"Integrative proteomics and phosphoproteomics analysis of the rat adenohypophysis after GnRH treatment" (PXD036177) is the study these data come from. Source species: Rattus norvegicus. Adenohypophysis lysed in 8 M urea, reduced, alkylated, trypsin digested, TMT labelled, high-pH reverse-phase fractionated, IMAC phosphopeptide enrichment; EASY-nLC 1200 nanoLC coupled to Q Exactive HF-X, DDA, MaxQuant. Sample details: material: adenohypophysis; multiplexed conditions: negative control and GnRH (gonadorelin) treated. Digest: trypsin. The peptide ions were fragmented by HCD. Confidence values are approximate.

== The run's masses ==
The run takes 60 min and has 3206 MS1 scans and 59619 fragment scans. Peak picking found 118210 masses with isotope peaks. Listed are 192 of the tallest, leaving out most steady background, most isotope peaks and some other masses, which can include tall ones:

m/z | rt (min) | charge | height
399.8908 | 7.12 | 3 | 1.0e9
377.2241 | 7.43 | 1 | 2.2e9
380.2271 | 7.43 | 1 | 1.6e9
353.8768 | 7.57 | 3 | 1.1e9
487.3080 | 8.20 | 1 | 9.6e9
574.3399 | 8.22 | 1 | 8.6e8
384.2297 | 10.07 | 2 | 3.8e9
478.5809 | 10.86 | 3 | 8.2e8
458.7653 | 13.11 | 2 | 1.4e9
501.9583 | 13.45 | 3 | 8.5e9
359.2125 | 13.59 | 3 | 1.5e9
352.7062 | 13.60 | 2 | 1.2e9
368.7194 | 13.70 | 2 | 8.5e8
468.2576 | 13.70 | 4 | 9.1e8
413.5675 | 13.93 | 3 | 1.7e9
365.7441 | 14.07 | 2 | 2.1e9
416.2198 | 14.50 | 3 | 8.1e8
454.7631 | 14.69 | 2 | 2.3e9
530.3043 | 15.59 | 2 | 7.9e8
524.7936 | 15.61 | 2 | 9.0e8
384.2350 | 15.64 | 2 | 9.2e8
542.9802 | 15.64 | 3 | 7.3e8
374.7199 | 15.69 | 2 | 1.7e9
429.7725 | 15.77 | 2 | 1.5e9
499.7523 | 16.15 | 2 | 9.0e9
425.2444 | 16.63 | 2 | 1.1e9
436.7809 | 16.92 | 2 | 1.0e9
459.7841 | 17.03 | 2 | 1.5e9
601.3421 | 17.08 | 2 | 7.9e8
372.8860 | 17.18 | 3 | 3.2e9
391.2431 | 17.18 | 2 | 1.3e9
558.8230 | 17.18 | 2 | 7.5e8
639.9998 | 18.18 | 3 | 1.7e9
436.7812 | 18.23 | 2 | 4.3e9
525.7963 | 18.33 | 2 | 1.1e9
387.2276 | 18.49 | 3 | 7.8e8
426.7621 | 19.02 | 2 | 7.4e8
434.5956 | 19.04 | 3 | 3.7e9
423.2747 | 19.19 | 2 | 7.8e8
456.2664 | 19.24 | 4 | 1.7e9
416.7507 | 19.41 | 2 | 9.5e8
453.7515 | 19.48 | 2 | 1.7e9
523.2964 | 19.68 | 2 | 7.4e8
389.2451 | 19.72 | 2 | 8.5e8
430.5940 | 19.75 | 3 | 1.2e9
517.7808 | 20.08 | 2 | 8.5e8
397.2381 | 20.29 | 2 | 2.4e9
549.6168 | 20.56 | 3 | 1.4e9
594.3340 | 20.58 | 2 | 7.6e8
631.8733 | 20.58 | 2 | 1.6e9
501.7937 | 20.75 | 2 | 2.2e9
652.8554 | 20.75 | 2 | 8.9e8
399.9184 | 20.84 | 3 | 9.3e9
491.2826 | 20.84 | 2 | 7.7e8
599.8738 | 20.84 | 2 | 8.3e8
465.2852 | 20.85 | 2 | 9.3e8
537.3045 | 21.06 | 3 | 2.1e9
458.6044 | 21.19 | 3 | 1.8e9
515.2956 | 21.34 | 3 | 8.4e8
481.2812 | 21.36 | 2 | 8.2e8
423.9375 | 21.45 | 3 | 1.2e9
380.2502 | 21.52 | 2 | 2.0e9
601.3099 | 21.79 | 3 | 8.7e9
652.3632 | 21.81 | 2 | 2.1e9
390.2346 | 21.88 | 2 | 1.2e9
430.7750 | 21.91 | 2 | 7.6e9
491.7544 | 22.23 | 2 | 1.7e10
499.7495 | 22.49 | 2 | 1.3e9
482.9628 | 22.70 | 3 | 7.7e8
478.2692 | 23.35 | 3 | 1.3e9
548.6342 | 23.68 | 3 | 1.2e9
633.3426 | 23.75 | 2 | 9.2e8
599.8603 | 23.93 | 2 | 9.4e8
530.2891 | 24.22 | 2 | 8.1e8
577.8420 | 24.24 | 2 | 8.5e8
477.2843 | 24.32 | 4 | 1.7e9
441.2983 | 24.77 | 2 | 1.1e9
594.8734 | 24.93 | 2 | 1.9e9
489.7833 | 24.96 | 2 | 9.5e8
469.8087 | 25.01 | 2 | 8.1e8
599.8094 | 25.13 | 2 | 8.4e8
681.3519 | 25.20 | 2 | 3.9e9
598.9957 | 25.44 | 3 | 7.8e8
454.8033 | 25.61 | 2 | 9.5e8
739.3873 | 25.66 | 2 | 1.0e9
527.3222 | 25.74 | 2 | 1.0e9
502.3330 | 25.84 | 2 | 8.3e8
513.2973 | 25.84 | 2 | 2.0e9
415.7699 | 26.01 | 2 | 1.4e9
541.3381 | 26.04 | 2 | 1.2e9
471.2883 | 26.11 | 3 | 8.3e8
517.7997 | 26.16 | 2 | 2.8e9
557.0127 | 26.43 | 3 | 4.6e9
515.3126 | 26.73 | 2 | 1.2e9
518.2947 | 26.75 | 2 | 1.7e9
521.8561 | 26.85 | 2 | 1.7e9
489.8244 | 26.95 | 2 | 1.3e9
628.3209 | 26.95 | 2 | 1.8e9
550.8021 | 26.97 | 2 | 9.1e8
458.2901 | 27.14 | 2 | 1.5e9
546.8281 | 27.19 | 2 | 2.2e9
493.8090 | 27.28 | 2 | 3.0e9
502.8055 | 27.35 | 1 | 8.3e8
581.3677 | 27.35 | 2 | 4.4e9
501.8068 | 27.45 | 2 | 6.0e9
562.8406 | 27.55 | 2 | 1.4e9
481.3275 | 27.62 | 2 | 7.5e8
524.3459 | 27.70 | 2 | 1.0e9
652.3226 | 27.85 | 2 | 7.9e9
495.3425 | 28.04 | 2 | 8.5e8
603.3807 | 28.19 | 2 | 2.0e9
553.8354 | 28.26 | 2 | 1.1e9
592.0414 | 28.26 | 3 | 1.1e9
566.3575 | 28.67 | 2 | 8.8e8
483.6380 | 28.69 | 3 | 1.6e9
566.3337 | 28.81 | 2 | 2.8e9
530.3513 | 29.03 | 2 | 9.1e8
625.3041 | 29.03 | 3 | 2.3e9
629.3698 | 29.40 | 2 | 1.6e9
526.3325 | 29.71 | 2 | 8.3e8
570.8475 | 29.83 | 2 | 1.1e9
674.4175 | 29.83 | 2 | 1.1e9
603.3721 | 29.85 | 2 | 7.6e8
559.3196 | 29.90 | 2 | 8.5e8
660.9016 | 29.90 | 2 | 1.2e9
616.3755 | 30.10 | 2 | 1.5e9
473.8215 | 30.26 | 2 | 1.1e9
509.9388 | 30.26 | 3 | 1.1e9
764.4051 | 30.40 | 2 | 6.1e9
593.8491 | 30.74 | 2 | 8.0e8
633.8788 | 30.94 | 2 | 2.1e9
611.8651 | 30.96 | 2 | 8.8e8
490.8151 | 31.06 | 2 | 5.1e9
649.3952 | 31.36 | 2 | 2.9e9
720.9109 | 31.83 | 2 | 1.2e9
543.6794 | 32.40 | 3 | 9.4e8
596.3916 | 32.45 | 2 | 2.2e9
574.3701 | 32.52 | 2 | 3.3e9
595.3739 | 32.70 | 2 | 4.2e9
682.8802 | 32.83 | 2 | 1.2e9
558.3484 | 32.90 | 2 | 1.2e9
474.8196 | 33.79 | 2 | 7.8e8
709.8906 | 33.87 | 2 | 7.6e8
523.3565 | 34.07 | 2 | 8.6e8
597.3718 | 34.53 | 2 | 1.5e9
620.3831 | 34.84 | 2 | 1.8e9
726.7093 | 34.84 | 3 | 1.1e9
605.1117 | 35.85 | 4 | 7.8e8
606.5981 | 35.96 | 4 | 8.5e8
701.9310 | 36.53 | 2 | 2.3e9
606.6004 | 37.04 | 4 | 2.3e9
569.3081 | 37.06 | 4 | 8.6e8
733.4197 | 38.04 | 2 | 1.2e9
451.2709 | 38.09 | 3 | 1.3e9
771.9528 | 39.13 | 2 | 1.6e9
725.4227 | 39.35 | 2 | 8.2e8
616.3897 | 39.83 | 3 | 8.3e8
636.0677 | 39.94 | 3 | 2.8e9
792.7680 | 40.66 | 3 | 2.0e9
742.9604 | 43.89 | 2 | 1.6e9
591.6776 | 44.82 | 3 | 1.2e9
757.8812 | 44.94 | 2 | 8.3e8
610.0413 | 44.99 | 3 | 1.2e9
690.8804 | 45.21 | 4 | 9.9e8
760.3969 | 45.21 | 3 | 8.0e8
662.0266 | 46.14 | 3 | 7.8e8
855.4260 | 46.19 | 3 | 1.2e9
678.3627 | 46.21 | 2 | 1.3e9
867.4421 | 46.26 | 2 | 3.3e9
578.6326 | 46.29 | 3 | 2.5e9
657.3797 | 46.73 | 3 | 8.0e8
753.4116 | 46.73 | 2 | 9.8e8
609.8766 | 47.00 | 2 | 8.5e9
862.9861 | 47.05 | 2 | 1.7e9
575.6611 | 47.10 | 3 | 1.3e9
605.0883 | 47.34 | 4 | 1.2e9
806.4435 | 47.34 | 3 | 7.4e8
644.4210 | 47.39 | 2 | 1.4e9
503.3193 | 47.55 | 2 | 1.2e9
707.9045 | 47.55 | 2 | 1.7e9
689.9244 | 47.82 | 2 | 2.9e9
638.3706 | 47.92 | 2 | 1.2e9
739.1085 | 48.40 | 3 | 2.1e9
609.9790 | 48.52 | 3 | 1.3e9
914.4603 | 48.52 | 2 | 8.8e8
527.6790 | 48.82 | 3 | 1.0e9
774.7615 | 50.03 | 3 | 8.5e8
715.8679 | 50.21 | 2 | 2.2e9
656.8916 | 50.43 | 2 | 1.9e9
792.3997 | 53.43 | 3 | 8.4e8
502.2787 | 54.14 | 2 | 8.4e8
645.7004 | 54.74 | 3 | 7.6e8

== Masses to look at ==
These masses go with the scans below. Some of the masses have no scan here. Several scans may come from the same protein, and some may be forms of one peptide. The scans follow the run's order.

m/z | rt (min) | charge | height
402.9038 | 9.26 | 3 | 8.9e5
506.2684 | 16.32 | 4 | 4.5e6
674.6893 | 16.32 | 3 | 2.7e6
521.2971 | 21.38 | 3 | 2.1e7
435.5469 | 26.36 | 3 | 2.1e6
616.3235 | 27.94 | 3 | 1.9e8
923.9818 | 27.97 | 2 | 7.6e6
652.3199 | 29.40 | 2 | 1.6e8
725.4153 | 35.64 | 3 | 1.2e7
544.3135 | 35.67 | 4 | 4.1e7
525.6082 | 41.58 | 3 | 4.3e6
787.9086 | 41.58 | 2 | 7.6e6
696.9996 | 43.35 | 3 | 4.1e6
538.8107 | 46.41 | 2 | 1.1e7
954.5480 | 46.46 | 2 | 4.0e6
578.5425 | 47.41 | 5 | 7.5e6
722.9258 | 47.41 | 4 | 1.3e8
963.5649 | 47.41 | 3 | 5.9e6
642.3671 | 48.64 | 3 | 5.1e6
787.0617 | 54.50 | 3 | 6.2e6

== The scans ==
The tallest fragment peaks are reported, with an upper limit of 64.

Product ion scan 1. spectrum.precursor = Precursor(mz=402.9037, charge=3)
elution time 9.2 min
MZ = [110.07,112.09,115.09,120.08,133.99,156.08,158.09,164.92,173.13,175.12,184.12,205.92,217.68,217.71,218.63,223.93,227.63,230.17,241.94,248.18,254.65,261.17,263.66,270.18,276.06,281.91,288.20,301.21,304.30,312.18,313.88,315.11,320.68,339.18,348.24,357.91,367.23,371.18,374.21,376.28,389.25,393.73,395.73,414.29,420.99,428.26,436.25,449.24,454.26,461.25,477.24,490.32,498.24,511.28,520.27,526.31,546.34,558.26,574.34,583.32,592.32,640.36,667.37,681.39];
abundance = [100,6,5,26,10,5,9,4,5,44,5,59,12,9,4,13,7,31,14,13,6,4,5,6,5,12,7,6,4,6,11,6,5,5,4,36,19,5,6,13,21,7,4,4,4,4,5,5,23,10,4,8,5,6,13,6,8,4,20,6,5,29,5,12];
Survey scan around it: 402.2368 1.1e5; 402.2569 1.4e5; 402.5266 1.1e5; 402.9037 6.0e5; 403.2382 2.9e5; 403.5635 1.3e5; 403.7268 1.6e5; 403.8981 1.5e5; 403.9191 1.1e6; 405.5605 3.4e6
Putative peptide: [TMT6plex]-HSLGGHTLR (prob. 0.99)
Protein: Elongation factor 1-gamma (Tut1, A0A8I6ADU1)
Matched peaks: 175.12 is y1, 288.20 is y2, 389.25 is y3, 526.31 is y4, 263.66 is y4^2, 640.36 is y6, 320.68 is y6^2, 367.23 is b1, 184.12 is b1^2, 454.26 is b2, 227.63 is b2^2, 681.39 is b5, 158.09 is y1-NH3, 254.65 is y4-H2O^2, 436.25 is b2-H2O, 218.63 is b2-H2O^2, 110.07 is immonium H, 112.09 is immonium R-NH3, 230.17 is whole tag

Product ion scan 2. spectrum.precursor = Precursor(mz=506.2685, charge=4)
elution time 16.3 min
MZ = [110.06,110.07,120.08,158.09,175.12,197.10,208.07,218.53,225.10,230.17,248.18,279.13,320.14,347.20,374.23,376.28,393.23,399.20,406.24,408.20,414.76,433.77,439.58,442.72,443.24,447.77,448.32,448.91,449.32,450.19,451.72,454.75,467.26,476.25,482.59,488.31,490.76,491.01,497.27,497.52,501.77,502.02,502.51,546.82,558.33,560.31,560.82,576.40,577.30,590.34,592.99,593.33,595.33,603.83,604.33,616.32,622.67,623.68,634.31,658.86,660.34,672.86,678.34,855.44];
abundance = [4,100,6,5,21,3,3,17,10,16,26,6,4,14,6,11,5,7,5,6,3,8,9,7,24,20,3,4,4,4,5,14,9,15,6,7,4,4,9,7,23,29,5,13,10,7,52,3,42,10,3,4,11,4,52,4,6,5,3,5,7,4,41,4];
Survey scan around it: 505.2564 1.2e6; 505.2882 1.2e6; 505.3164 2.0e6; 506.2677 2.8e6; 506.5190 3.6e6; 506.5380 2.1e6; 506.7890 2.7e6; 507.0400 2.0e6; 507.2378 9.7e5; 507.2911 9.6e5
Putative peptide: [TMT6plex]-K[TMT6plex]C[Carbamidomethyl]FPESHTTEATR (prob. 0.99)
Protein: Bleomycin hydrolase (Blmh, P70645)
Matched peaks: 175.12 is y1, 347.20 is y3, 476.25 is y4, 577.30 is y5, 678.34 is y6, 408.20 is y7^2, 451.72 is y8^2, 374.23 is b2^2, 447.77 is b3^2, 560.82 is b5^2, 604.33 is b6^2, 672.86 is b7^2, 448.91 is b7^3, 482.59 is b8^3, 158.09 is y1-NH3, 399.20 is y7-H2O^2, 442.72 is y8-H2O^2, 595.33 is b6-H2O^2, 501.77 is prec-H2O^4, 502.02 is prec-NH3^4, 197.10 is internal-SH-CO, 225.10 is internal-SH, 110.07 is immonium H, 120.08 is immonium F, 230.17 is whole tag

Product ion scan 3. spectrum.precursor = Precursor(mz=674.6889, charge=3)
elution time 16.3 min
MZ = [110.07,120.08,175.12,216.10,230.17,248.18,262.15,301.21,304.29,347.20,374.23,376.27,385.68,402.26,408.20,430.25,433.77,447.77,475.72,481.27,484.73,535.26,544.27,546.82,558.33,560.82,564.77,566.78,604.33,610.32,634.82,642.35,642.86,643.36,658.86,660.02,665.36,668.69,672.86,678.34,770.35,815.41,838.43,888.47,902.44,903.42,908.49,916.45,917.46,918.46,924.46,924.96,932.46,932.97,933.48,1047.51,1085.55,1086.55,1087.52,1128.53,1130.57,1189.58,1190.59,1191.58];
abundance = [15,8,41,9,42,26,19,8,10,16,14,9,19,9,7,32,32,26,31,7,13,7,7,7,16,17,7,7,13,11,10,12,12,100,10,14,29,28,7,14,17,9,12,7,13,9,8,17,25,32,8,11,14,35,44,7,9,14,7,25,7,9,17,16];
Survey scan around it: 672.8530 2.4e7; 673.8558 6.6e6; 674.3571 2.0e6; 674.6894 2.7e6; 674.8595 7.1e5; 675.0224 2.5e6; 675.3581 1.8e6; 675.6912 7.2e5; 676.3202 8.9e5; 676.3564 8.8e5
The same neutral mass as scan 2, in a different charge state and at about the same time. The peaks in common include scan 2's b3^2, b5^2, b6^2, b7^2, y1, y3, y6 and y7^2.
Putative peptide: [TMT6plex]-K[TMT6plex]C[Carbamidomethyl]FPESHTTEATR (prob. 0.99)
Protein: Bleomycin hydrolase (Blmh, P70645)
Matched peaks: 175.12 is y1, 347.20 is y3, 678.34 is y6, 815.41 is y7, 408.20 is y7^2, 902.44 is y8, 1128.53 is y10, 564.77 is y10^2, 374.23 is b2^2, 447.77 is b3^2, 560.82 is b5^2, 604.33 is b6^2, 672.86 is b7^2, 838.43 is b10^2, 924.46 is b12^2, 668.69 is prec-H2O^3, 110.07 is immonium H, 120.08 is immonium F, 230.17 is whole tag, 924.96 is b12^2 M+1

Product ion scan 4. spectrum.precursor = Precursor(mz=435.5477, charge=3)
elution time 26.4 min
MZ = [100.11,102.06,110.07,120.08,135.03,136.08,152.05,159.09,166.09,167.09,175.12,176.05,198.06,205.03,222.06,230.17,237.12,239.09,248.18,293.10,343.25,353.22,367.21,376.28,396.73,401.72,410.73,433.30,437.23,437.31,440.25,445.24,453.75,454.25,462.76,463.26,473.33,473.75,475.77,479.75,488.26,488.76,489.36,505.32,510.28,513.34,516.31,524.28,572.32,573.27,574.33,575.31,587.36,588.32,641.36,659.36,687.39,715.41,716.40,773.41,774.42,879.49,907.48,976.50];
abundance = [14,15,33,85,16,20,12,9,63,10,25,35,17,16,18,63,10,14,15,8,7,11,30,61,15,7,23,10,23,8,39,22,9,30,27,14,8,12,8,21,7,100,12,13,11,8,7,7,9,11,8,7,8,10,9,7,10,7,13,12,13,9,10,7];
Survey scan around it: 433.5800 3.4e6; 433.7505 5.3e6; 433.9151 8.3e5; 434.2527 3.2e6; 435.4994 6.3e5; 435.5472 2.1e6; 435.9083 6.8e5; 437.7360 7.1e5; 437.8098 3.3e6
Putative peptide: [TMT6plex]-RFAESSC[Carbamidomethyl]AF as its M+1 isotope (prob. 0.90)
Protein: Somatotropin (Gh1, P01244)
Matched peaks: 166.09 is y1, 237.12 is y2, 367.21 is b4^2, 410.73 is b5^2, 907.48 is b6, 454.25 is b6^2, 516.31 is b2-NH3, 715.41 is b4-H2O, 716.40 is b4-NH3, 401.72 is b5-H2O^2, 445.24 is b6-H2O^2, 879.49 is a6, 102.06 is immonium E, 120.08 is immonium F, 230.17 is whole tag

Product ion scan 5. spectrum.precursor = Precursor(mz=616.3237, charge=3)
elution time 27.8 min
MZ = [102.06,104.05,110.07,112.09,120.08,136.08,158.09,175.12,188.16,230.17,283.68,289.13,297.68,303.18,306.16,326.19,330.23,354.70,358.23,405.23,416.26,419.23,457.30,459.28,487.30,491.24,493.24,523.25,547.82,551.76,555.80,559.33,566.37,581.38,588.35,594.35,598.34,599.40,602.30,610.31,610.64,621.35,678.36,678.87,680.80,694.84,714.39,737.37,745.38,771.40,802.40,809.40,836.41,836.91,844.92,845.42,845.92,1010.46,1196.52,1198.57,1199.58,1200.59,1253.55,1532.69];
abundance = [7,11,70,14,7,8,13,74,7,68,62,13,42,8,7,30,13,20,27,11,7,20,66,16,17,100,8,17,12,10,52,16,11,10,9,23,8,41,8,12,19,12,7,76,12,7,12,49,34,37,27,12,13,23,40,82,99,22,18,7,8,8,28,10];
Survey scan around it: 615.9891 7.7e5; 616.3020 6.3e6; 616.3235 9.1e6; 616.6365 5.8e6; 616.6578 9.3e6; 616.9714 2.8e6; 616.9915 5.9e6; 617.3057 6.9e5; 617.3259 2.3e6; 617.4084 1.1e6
Putative peptide: [TMT6plex]-QTYDK[TMT6plex]FDANMR (prob. 0.99)
Protein: Somatotropin (Gh1, P01244)
Matched peaks: 175.12 is y1, 306.16 is y2, 491.24 is y4, 555.80 is y7^2, 694.84 is y9^2, 745.38 is y10^2, 358.23 is b1, 459.28 is b2, 737.37 is b4, 547.82 is b5^2, 621.35 is b6^2, 678.87 is b7^2, 714.39 is b8^2, 771.40 is b9^2, 158.09 is y1-NH3, 289.13 is y2-NH3, 330.23 is a1, 610.31 is prec-H2O^3, 104.05 is immonium M, 112.09 is immonium R-NH3, 120.08 is immonium F, 136.08 is immonium Y, 230.17 is whole tag

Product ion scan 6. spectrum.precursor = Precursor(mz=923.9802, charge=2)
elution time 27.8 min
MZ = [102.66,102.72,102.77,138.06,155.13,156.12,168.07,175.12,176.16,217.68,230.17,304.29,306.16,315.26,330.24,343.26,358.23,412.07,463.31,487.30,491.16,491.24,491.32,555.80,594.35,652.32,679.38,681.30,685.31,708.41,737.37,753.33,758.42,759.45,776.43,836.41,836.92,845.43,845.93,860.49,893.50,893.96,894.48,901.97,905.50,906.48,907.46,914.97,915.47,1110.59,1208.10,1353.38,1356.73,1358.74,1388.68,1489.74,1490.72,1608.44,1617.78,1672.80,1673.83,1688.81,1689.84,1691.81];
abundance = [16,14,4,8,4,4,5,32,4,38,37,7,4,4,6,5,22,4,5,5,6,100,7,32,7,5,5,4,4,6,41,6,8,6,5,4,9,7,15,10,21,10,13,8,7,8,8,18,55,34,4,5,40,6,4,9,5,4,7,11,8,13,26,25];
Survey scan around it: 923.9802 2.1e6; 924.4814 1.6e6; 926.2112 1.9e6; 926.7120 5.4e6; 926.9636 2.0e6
Same neutral mass as scan 5, in a different charge state and at about the same time. Shared peaks include scan 5's b1, b4, y1, y2, y4 and y7^2.
Putative peptide: [TMT6plex]-QTYDK[TMT6plex]FDANMR (prob. 0.99)
Protein: Somatotropin (Gh1, P01244)
Matched peaks: 175.12 is y1, 306.16 is y2, 491.24 is y4, 753.33 is y6, 1110.59 is y7, 555.80 is y7^2, 1388.68 is y9, 1489.74 is y10, 358.23 is b1, 737.37 is b4, 1356.73 is b7, 836.92 is b10^2, 330.24 is a1, 594.35 is a3, 914.97 is prec-H2O^2, 915.47 is prec-NH3^2, 230.17 is whole tag

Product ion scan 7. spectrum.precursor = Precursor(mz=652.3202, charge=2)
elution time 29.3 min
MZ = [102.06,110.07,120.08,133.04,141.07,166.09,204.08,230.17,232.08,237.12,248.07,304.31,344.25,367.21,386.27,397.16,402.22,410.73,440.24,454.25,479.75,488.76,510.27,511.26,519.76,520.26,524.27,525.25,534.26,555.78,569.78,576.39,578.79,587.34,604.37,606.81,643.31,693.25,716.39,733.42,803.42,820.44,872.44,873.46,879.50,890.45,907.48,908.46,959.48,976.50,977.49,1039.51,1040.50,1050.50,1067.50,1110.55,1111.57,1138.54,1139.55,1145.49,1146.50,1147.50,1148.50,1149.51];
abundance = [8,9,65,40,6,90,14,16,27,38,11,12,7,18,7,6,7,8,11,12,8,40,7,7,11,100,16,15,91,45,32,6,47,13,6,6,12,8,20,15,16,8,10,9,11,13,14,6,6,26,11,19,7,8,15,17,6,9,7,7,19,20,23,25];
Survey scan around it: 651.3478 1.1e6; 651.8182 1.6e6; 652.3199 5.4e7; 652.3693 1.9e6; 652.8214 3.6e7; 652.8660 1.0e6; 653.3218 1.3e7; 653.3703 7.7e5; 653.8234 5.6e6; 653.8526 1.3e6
Putative peptide: [TMT6plex]-RFAESSC[Carbamidomethyl]AF (prob. 0.99)
Protein: Somatotropin (Gh1, P01244)
Matched peaks: 166.09 is y1, 237.12 is y2, 397.16 is y3, 386.27 is b1, 604.37 is b3, 733.42 is b4, 367.21 is b4^2, 820.44 is b5, 410.73 is b5^2, 907.48 is b6, 454.25 is b6^2, 1067.50 is b7, 534.26 is b7^2, 1138.54 is b8, 569.78 is b8^2, 587.34 is b3-NH3, 716.39 is b4-NH3, 803.42 is b5-NH3, 402.22 is b5-NH3^2, 890.45 is b6-NH3, 1050.50 is b7-NH3, 525.25 is b7-H2O^2, 576.39 is a3, 1039.51 is a7, 1110.55 is a8, 643.31 is prec-H2O^2, 204.08 is internal-C[Carbamidomethyl]A-CO, 232.08 is internal-C[Carbamidomethyl]A, 248.07 is internal-SC[Carbamidomethyl], 102.06 is immonium E, 120.08 is immonium F, 133.04 is immonium C(cam), 230.17 is whole tag

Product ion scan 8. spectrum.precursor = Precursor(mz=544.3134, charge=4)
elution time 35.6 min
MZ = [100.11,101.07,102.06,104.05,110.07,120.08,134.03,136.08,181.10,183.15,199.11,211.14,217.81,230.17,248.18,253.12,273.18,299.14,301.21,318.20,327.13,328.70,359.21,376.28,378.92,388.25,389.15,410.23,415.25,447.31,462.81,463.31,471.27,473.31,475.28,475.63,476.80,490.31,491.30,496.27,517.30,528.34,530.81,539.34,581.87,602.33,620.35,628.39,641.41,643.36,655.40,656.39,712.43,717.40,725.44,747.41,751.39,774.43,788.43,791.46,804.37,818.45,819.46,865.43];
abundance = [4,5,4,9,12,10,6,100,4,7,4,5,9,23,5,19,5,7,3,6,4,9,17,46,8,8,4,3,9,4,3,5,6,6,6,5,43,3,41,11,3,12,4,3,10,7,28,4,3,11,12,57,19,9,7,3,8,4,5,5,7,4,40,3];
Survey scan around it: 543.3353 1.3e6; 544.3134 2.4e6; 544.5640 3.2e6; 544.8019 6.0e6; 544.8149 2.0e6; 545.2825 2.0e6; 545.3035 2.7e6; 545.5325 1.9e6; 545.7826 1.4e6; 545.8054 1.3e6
Putative peptide: [TMT6plex]-EHVK[TMT6plex]PLFNMEDK[TMT6plex] (prob. 0.99)
Protein: Bleomycin hydrolase (Blmh, P70645)
Matched peaks: 376.28 is y1, 491.30 is y2, 620.35 is y3, 751.39 is y4, 865.43 is y5, 359.21 is b1, 496.27 is b2, 476.80 is b4^2, 318.20 is b4^3, 581.87 is b6^2, 388.25 is b6^3, 655.40 is b7^2, 712.43 is b8^2, 475.28 is b8^3, 602.33 is y3-H2O, 102.06 is immonium E, 104.05 is immonium M, 110.07 is immonium H, 120.08 is immonium F, 230.17 is whole tag

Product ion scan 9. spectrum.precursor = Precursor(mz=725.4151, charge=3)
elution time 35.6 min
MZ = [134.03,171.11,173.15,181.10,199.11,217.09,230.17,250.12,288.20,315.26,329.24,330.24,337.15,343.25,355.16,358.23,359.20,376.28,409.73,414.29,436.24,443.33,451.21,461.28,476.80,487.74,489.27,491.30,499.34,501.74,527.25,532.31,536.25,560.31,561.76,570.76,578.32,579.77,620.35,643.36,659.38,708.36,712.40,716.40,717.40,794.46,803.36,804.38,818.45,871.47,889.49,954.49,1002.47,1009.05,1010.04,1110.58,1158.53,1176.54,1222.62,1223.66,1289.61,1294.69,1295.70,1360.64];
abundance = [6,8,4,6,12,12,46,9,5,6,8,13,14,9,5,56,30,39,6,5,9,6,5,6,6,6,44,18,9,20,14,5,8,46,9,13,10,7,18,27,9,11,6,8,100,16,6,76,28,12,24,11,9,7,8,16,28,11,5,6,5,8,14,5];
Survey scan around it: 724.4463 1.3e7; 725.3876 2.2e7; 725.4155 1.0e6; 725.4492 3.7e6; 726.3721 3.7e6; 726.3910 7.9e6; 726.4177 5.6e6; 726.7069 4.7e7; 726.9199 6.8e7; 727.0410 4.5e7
The same neutral mass as scan 8, at another charge and at about the same time. Recurring here: scan 8's b4^2, y1, y2 and y3.
Putative peptide: [TMT6plex]-EHVK[TMT6plex]PLFNMEDK[TMT6plex] (prob. 0.90)
Protein: Bleomycin hydrolase (Blmh, P70645)
Matched peaks: 376.28 is y1, 491.30 is y2, 620.35 is y3, 1222.62 is y8, 476.80 is b4^2, 230.17 is whole tag

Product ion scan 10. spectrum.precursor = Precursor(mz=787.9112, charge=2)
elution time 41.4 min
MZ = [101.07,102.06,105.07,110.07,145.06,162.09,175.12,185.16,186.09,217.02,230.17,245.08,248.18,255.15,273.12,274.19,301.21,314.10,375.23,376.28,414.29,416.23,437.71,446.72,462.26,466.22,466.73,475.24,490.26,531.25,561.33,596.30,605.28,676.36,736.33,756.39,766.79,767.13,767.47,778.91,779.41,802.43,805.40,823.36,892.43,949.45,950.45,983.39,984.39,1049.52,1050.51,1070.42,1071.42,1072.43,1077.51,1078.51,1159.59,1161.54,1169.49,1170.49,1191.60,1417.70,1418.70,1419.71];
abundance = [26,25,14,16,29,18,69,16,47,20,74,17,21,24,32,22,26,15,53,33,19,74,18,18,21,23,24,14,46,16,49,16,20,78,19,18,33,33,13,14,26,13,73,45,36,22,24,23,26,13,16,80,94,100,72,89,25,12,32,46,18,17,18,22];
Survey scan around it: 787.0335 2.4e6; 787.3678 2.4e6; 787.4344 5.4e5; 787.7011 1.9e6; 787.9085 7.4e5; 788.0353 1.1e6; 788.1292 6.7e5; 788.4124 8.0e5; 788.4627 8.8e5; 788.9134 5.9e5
Putative peptide: [TMT6plex]-ALMQELEDGSPR (prob. 0.99)
Protein: Somatotropin (Gh1, P01244)
Matched peaks: 175.12 is y1, 416.23 is y4, 531.25 is y5, 301.21 is b1, 414.29 is b2, 802.43 is b5, 1159.59 is b8, 255.15 is y2-NH3, 101.07 is immonium Q, 102.06 is immonium E, 230.17 is whole tag

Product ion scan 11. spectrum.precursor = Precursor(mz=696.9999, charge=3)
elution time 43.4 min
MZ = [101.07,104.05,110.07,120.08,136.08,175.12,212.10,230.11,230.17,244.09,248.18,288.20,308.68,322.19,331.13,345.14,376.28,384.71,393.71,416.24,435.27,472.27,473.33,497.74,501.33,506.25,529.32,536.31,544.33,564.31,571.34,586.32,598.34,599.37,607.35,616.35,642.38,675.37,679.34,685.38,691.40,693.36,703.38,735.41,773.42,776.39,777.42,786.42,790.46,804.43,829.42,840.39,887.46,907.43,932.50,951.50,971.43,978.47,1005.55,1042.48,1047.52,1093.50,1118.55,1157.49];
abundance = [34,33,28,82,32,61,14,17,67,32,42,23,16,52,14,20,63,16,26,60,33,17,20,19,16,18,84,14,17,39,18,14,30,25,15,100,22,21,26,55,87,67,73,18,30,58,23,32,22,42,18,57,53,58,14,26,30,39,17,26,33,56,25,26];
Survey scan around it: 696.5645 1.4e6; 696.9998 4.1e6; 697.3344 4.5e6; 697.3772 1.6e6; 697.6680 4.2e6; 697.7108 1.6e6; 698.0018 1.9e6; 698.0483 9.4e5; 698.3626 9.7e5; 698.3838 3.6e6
Putative peptide: [TMT6plex]-GEISSTQDAMM[Oxidation]EEIFR (prob. 0.95) or [TMT6plex]-GEISSTQDAM[Oxidation]MEEIFR (prob. 0.05)
These differ only in where the modification sits.
Protein: Bleomycin hydrolase (Blmh, P70645)
Matched peaks for the first candidate: 175.12 is y1, 322.19 is y2, 435.27 is y3, 564.31 is y4, 693.36 is y5, 840.39 is y6, 971.43 is y7, 1042.48 is y8, 1157.49 is y9, 416.24 is b2, 529.32 is b3, 616.35 is b4, 703.38 is b5, 804.43 is b6, 1047.52 is b8, 1118.55 is b9, 776.39 is y6-CH4SO, 907.43 is y7-CH4SO, 978.47 is y8-CH4SO, 1093.50 is y9-CH4SO, 598.34 is b4-H2O, 685.38 is b5-H2O, 786.42 is b6-H2O, 501.33 is a3, 212.10 is internal-TQ-H2O, 230.11 is internal-TQ, 244.09 is internal-QD, 345.14 is internal-TQD, 101.07 is immonium Q, 104.05 is immonium M, 120.08 is immonium F, 230.17 is whole tag

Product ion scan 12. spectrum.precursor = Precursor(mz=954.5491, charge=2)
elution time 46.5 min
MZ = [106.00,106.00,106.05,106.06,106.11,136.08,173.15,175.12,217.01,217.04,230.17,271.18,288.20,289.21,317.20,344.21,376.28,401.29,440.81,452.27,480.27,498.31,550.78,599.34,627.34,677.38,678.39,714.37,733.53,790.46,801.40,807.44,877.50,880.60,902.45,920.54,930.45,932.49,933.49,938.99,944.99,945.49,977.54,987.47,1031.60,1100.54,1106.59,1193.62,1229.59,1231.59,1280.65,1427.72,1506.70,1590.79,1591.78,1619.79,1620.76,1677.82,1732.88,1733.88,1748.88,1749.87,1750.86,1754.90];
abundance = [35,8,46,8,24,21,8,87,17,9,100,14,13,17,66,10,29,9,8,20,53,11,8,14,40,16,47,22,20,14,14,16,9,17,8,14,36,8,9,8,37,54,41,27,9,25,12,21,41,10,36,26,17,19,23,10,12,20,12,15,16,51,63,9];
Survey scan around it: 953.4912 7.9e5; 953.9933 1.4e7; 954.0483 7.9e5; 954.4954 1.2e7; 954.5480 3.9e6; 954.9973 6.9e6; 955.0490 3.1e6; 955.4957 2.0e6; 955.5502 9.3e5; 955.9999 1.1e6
Putative peptide: [TMT6plex]-NYGLLSC[Trioxidation]FK[TMT6plex]K[TMT6plex] (prob. 0.40)
Protein: Somatotropin (Gh1, P01244), if the peptide is right
Matched peaks: 376.28 is y1, 733.53 is y2, 880.60 is y3, 1031.60 is y4, 344.21 is b1, 677.38 is b4, 790.46 is b5, 877.50 is b6, 136.08 is immonium Y, 230.17 is whole tag

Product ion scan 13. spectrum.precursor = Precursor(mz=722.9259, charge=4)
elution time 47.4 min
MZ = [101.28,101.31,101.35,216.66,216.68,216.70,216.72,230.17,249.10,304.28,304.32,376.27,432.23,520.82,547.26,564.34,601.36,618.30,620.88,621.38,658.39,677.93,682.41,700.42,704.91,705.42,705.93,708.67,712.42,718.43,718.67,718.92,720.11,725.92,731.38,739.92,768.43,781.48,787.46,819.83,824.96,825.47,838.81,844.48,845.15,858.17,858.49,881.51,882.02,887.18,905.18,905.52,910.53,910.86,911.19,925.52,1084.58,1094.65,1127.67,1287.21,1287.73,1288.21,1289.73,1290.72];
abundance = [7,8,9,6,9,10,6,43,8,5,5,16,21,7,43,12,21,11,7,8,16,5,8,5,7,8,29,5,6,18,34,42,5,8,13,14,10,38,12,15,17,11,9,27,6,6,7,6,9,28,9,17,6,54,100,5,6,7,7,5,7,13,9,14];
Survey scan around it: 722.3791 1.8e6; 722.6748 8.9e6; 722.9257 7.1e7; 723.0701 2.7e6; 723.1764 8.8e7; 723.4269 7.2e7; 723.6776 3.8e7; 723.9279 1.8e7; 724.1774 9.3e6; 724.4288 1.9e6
Putative peptide: [TMT6plex]-SDDALLK[TMT6plex]NYGLLSC[Carbamidomethyl]FK[TMT6plex]K[TMT6plex] (prob. 0.99)
Protein: Somatotropin (Gh1, P01244)
Matched peaks: 376.27 is y1, 520.82 is y4^2, 1127.67 is y5, 564.34 is y5^2, 620.88 is y6^2, 705.93 is y8^2, 787.46 is y9^2, 844.48 is y10^2, 682.41 is y11^3, 720.11 is y12^3, 781.48 is y14^3, 819.83 is y15^3, 858.17 is y16^3, 432.23 is b2, 547.26 is b3, 618.30 is b4, 731.38 is b5, 601.36 is b7^2, 658.39 is b8^2, 739.92 is b9^2, 768.43 is b10^2, 824.96 is b11^2, 881.51 is b12^2, 718.43 is prec-H2O^4, 718.67 is prec-NH3^4, 230.17 is whole tag, 621.38 is y6^2 M+1, 718.92 is prec-NH3^4 M+1, 882.02 is b12^2 M+1

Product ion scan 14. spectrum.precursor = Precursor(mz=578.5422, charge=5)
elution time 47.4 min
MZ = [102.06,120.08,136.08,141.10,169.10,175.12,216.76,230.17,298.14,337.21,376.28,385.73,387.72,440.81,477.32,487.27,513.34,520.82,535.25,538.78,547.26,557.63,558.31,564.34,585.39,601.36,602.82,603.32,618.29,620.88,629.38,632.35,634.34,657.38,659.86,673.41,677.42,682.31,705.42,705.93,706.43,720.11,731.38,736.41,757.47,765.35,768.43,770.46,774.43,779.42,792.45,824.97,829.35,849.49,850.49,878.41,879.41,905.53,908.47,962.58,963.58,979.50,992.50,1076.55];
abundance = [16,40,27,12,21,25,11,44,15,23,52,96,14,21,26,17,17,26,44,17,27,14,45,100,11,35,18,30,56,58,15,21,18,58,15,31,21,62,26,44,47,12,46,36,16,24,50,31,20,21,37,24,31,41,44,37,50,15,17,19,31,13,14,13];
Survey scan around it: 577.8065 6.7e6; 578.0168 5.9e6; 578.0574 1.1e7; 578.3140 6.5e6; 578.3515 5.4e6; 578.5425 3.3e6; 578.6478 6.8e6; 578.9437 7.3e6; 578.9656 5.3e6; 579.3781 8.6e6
Same neutral mass as scan 13, at another charge and at about the same time. Shared peaks include that scan's b10^2, b11^2, y1, y4^2, y5^2, y6^2, y8^2 and y12^3.
Putative peptide: [TMT6plex]-SDDALLK[TMT6plex]NYGLLSC[Carbamidomethyl]FK[TMT6plex]K[TMT6plex] (prob. 0.99)
Protein: Somatotropin (Gh1, P01244)
Matched peaks: 376.28 is y1, 440.81 is y3^2, 520.82 is y4^2, 564.34 is y5^2, 620.88 is y6^2, 677.42 is y7^2, 705.93 is y8^2, 720.11 is y12^3, 547.26 is b3, 618.29 is b4, 731.38 is b5, 601.36 is b7^2, 768.43 is b10^2, 824.97 is b11^2, 585.39 is internal-LK[TMT6plex]N, 120.08 is immonium F, 136.08 is immonium Y, 230.17 is whole tag, 706.43 is y8^2 M+1
Likely also present: [TMT6plex]-IFTNSLM[Oxidation]FGTSDR [z=3] - 175.12 is y1, 535.25 is y5, 682.31 is y6, 705.42 is b4, 792.45 is b5, 829.35 is y7, 905.53 is b6

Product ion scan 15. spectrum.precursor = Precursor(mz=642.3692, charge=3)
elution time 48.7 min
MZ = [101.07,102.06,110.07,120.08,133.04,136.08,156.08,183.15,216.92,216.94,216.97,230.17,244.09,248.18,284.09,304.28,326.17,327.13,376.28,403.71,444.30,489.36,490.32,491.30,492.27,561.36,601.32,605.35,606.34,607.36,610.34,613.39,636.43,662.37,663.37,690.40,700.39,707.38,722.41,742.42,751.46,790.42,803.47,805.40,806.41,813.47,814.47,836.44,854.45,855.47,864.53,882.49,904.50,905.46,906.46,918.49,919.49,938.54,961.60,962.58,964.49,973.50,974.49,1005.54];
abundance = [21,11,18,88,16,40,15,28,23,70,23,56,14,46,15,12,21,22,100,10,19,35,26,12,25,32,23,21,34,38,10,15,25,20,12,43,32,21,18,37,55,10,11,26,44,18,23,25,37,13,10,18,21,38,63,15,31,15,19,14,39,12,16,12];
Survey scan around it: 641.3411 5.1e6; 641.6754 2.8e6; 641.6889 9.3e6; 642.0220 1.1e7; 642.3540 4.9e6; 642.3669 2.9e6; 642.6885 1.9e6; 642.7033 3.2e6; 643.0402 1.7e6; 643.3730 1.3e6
Putative peptide: [TMT6plex]-TLYN[Deamidated]NQPIDFLK[TMT6plex] (prob. 0.80) or [TMT6plex]-TLYNN[Deamidated]QPIDFLK[TMT6plex] (prob. 0.10)
These differ only in where the modification sits.
Protein: Bleomycin hydrolase (Blmh, P70645)
Matched peaks for the first candidate: 376.28 is y1, 489.36 is y2, 636.43 is y3, 751.46 is y4, 864.53 is y5, 961.60 is y6, 444.30 is b2, 607.36 is b3, 722.41 is b4, 836.44 is b5, 964.49 is b6, 326.17 is internal-PID, 101.07 is immonium Q, 120.08 is immonium F, 136.08 is immonium Y, 230.17 is whole tag

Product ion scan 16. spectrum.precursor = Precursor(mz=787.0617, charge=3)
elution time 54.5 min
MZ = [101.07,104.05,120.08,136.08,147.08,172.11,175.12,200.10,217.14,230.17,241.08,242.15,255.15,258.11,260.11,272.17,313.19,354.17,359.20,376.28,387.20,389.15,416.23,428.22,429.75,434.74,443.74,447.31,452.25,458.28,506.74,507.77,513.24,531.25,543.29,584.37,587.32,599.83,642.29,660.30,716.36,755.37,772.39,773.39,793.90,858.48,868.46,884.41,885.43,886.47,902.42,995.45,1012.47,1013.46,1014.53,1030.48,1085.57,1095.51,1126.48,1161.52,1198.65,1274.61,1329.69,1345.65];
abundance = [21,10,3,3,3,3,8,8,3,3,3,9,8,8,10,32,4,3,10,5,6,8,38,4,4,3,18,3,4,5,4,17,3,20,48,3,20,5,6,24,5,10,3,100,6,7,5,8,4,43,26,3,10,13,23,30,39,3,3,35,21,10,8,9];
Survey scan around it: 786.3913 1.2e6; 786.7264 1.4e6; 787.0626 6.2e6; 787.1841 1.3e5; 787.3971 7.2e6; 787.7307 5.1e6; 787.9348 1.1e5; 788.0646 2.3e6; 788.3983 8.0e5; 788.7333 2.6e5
Relative to scan 10, the neutral mass is about 784.36 Da heavier. Shared peaks include that scan's y1, y4 and y5. Moved by the same mass: scan 10's b1 to 1085.57 (b8 here), b2 to 1198.65 (b9 here).
Putative peptide: [TMT6plex]-DLEEGIQALMQELEDGSPR (prob. 0.99)
Protein: Somatotropin (Gh1, P01244)
Matched peaks: 175.12 is y1, 272.17 is y2, 359.20 is y3, 416.23 is y4, 531.25 is y5, 660.30 is y6, 387.20 is y7^2, 902.42 is y8, 1030.48 is y9, 1161.52 is y10, 1274.61 is y11, 1345.65 is y12, 793.90 is y14^2, 458.28 is b2, 587.32 is b3, 716.36 is b4, 773.39 is b5, 886.47 is b6, 1014.53 is b7, 1085.57 is b8, 1198.65 is b9, 1329.69 is b10, 255.15 is y2-NH3, 200.10 is y4-NH3^2, 513.24 is y5-H2O, 642.29 is y6-H2O, 884.41 is y8-H2O, 1012.47 is y9-H2O, 1013.46 is y9-NH3, 506.74 is y9-H2O^2, 755.37 is b5-H2O, 868.46 is b6-H2O, 858.48 is a6, 242.15 is internal-IQ, 258.11 is internal-QE, 260.11 is internal-MQ, 313.19 is internal-IQA, 389.15 is internal-MQE, 428.22 is internal-EGIQ, 101.07 is immonium Q, 104.05 is immonium M, 230.17 is whole tag

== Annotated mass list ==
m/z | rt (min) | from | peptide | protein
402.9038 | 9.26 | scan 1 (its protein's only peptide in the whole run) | [TMT6plex]-HSLGGHTLR | Tut1 (rests on one peptide)
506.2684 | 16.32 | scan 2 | [TMT6plex]-K[TMT6plex]C[Carbamidomethyl]FPESHTTEATR | Blmh
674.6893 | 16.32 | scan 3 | [TMT6plex]-K[TMT6plex]C[Carbamidomethyl]FPESHTTEATR | Blmh
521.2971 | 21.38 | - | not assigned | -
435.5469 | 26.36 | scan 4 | [TMT6plex]-RFAESSC[Carbamidomethyl]AF as its M+1 isotope | Gh1
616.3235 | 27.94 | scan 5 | [TMT6plex]-QTYDK[TMT6plex]FDANMR | Gh1
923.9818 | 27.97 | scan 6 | [TMT6plex]-QTYDK[TMT6plex]FDANMR | Gh1
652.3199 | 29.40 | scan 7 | [TMT6plex]-RFAESSC[Carbamidomethyl]AF | Gh1
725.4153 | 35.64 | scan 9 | [TMT6plex]-EHVK[TMT6plex]PLFNMEDK[TMT6plex] | Blmh
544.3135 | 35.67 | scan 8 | [TMT6plex]-EHVK[TMT6plex]PLFNMEDK[TMT6plex] | Blmh
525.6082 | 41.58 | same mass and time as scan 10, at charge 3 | [TMT6plex]-ALMQELEDGSPR | Gh1
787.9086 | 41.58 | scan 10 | [TMT6plex]-ALMQELEDGSPR | Gh1
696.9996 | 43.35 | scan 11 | [TMT6plex]-GEISSTQDAMM[Oxidation]EEIFR (site uncertain) | Blmh
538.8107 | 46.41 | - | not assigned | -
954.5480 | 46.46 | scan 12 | [TMT6plex]-NYGLLSC[Trioxidation]FK[TMT6plex]K[TMT6plex] (only a guess) | Gh1, if the peptide is right
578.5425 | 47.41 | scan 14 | [TMT6plex]-SDDALLK[TMT6plex]NYGLLSC[Carbamidomethyl]FK[TMT6plex]K[TMT6plex] | Gh1
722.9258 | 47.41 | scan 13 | [TMT6plex]-SDDALLK[TMT6plex]NYGLLSC[Carbamidomethyl]FK[TMT6plex]K[TMT6plex] | Gh1
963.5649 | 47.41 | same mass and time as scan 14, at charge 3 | [TMT6plex]-SDDALLK[TMT6plex]NYGLLSC[Carbamidomethyl]FK[TMT6plex]K[TMT6plex] | Gh1
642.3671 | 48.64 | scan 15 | [TMT6plex]-TLYN[Deamidated]NQPIDFLK[TMT6plex] (site uncertain) | Blmh
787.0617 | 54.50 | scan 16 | [TMT6plex]-DLEEGIQALMQELEDGSPR | Gh1

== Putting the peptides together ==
- Scans 2, 3, 8, 9, 11 and 15: 4 peptides of Bleomycin hydrolase (Blmh, P70645). These scans cover residues 163-175, 203-218, 256-267 and 298-309 of its 454 residues.
- Scans 4, 5, 6, 7, 10, 13, 14 and 16: 5 peptides of Somatotropin (Gh1, P01244). These scans cover residues 140-158, 165-192 and 208-216 of its 216 residues. Scan 12 may belong here too.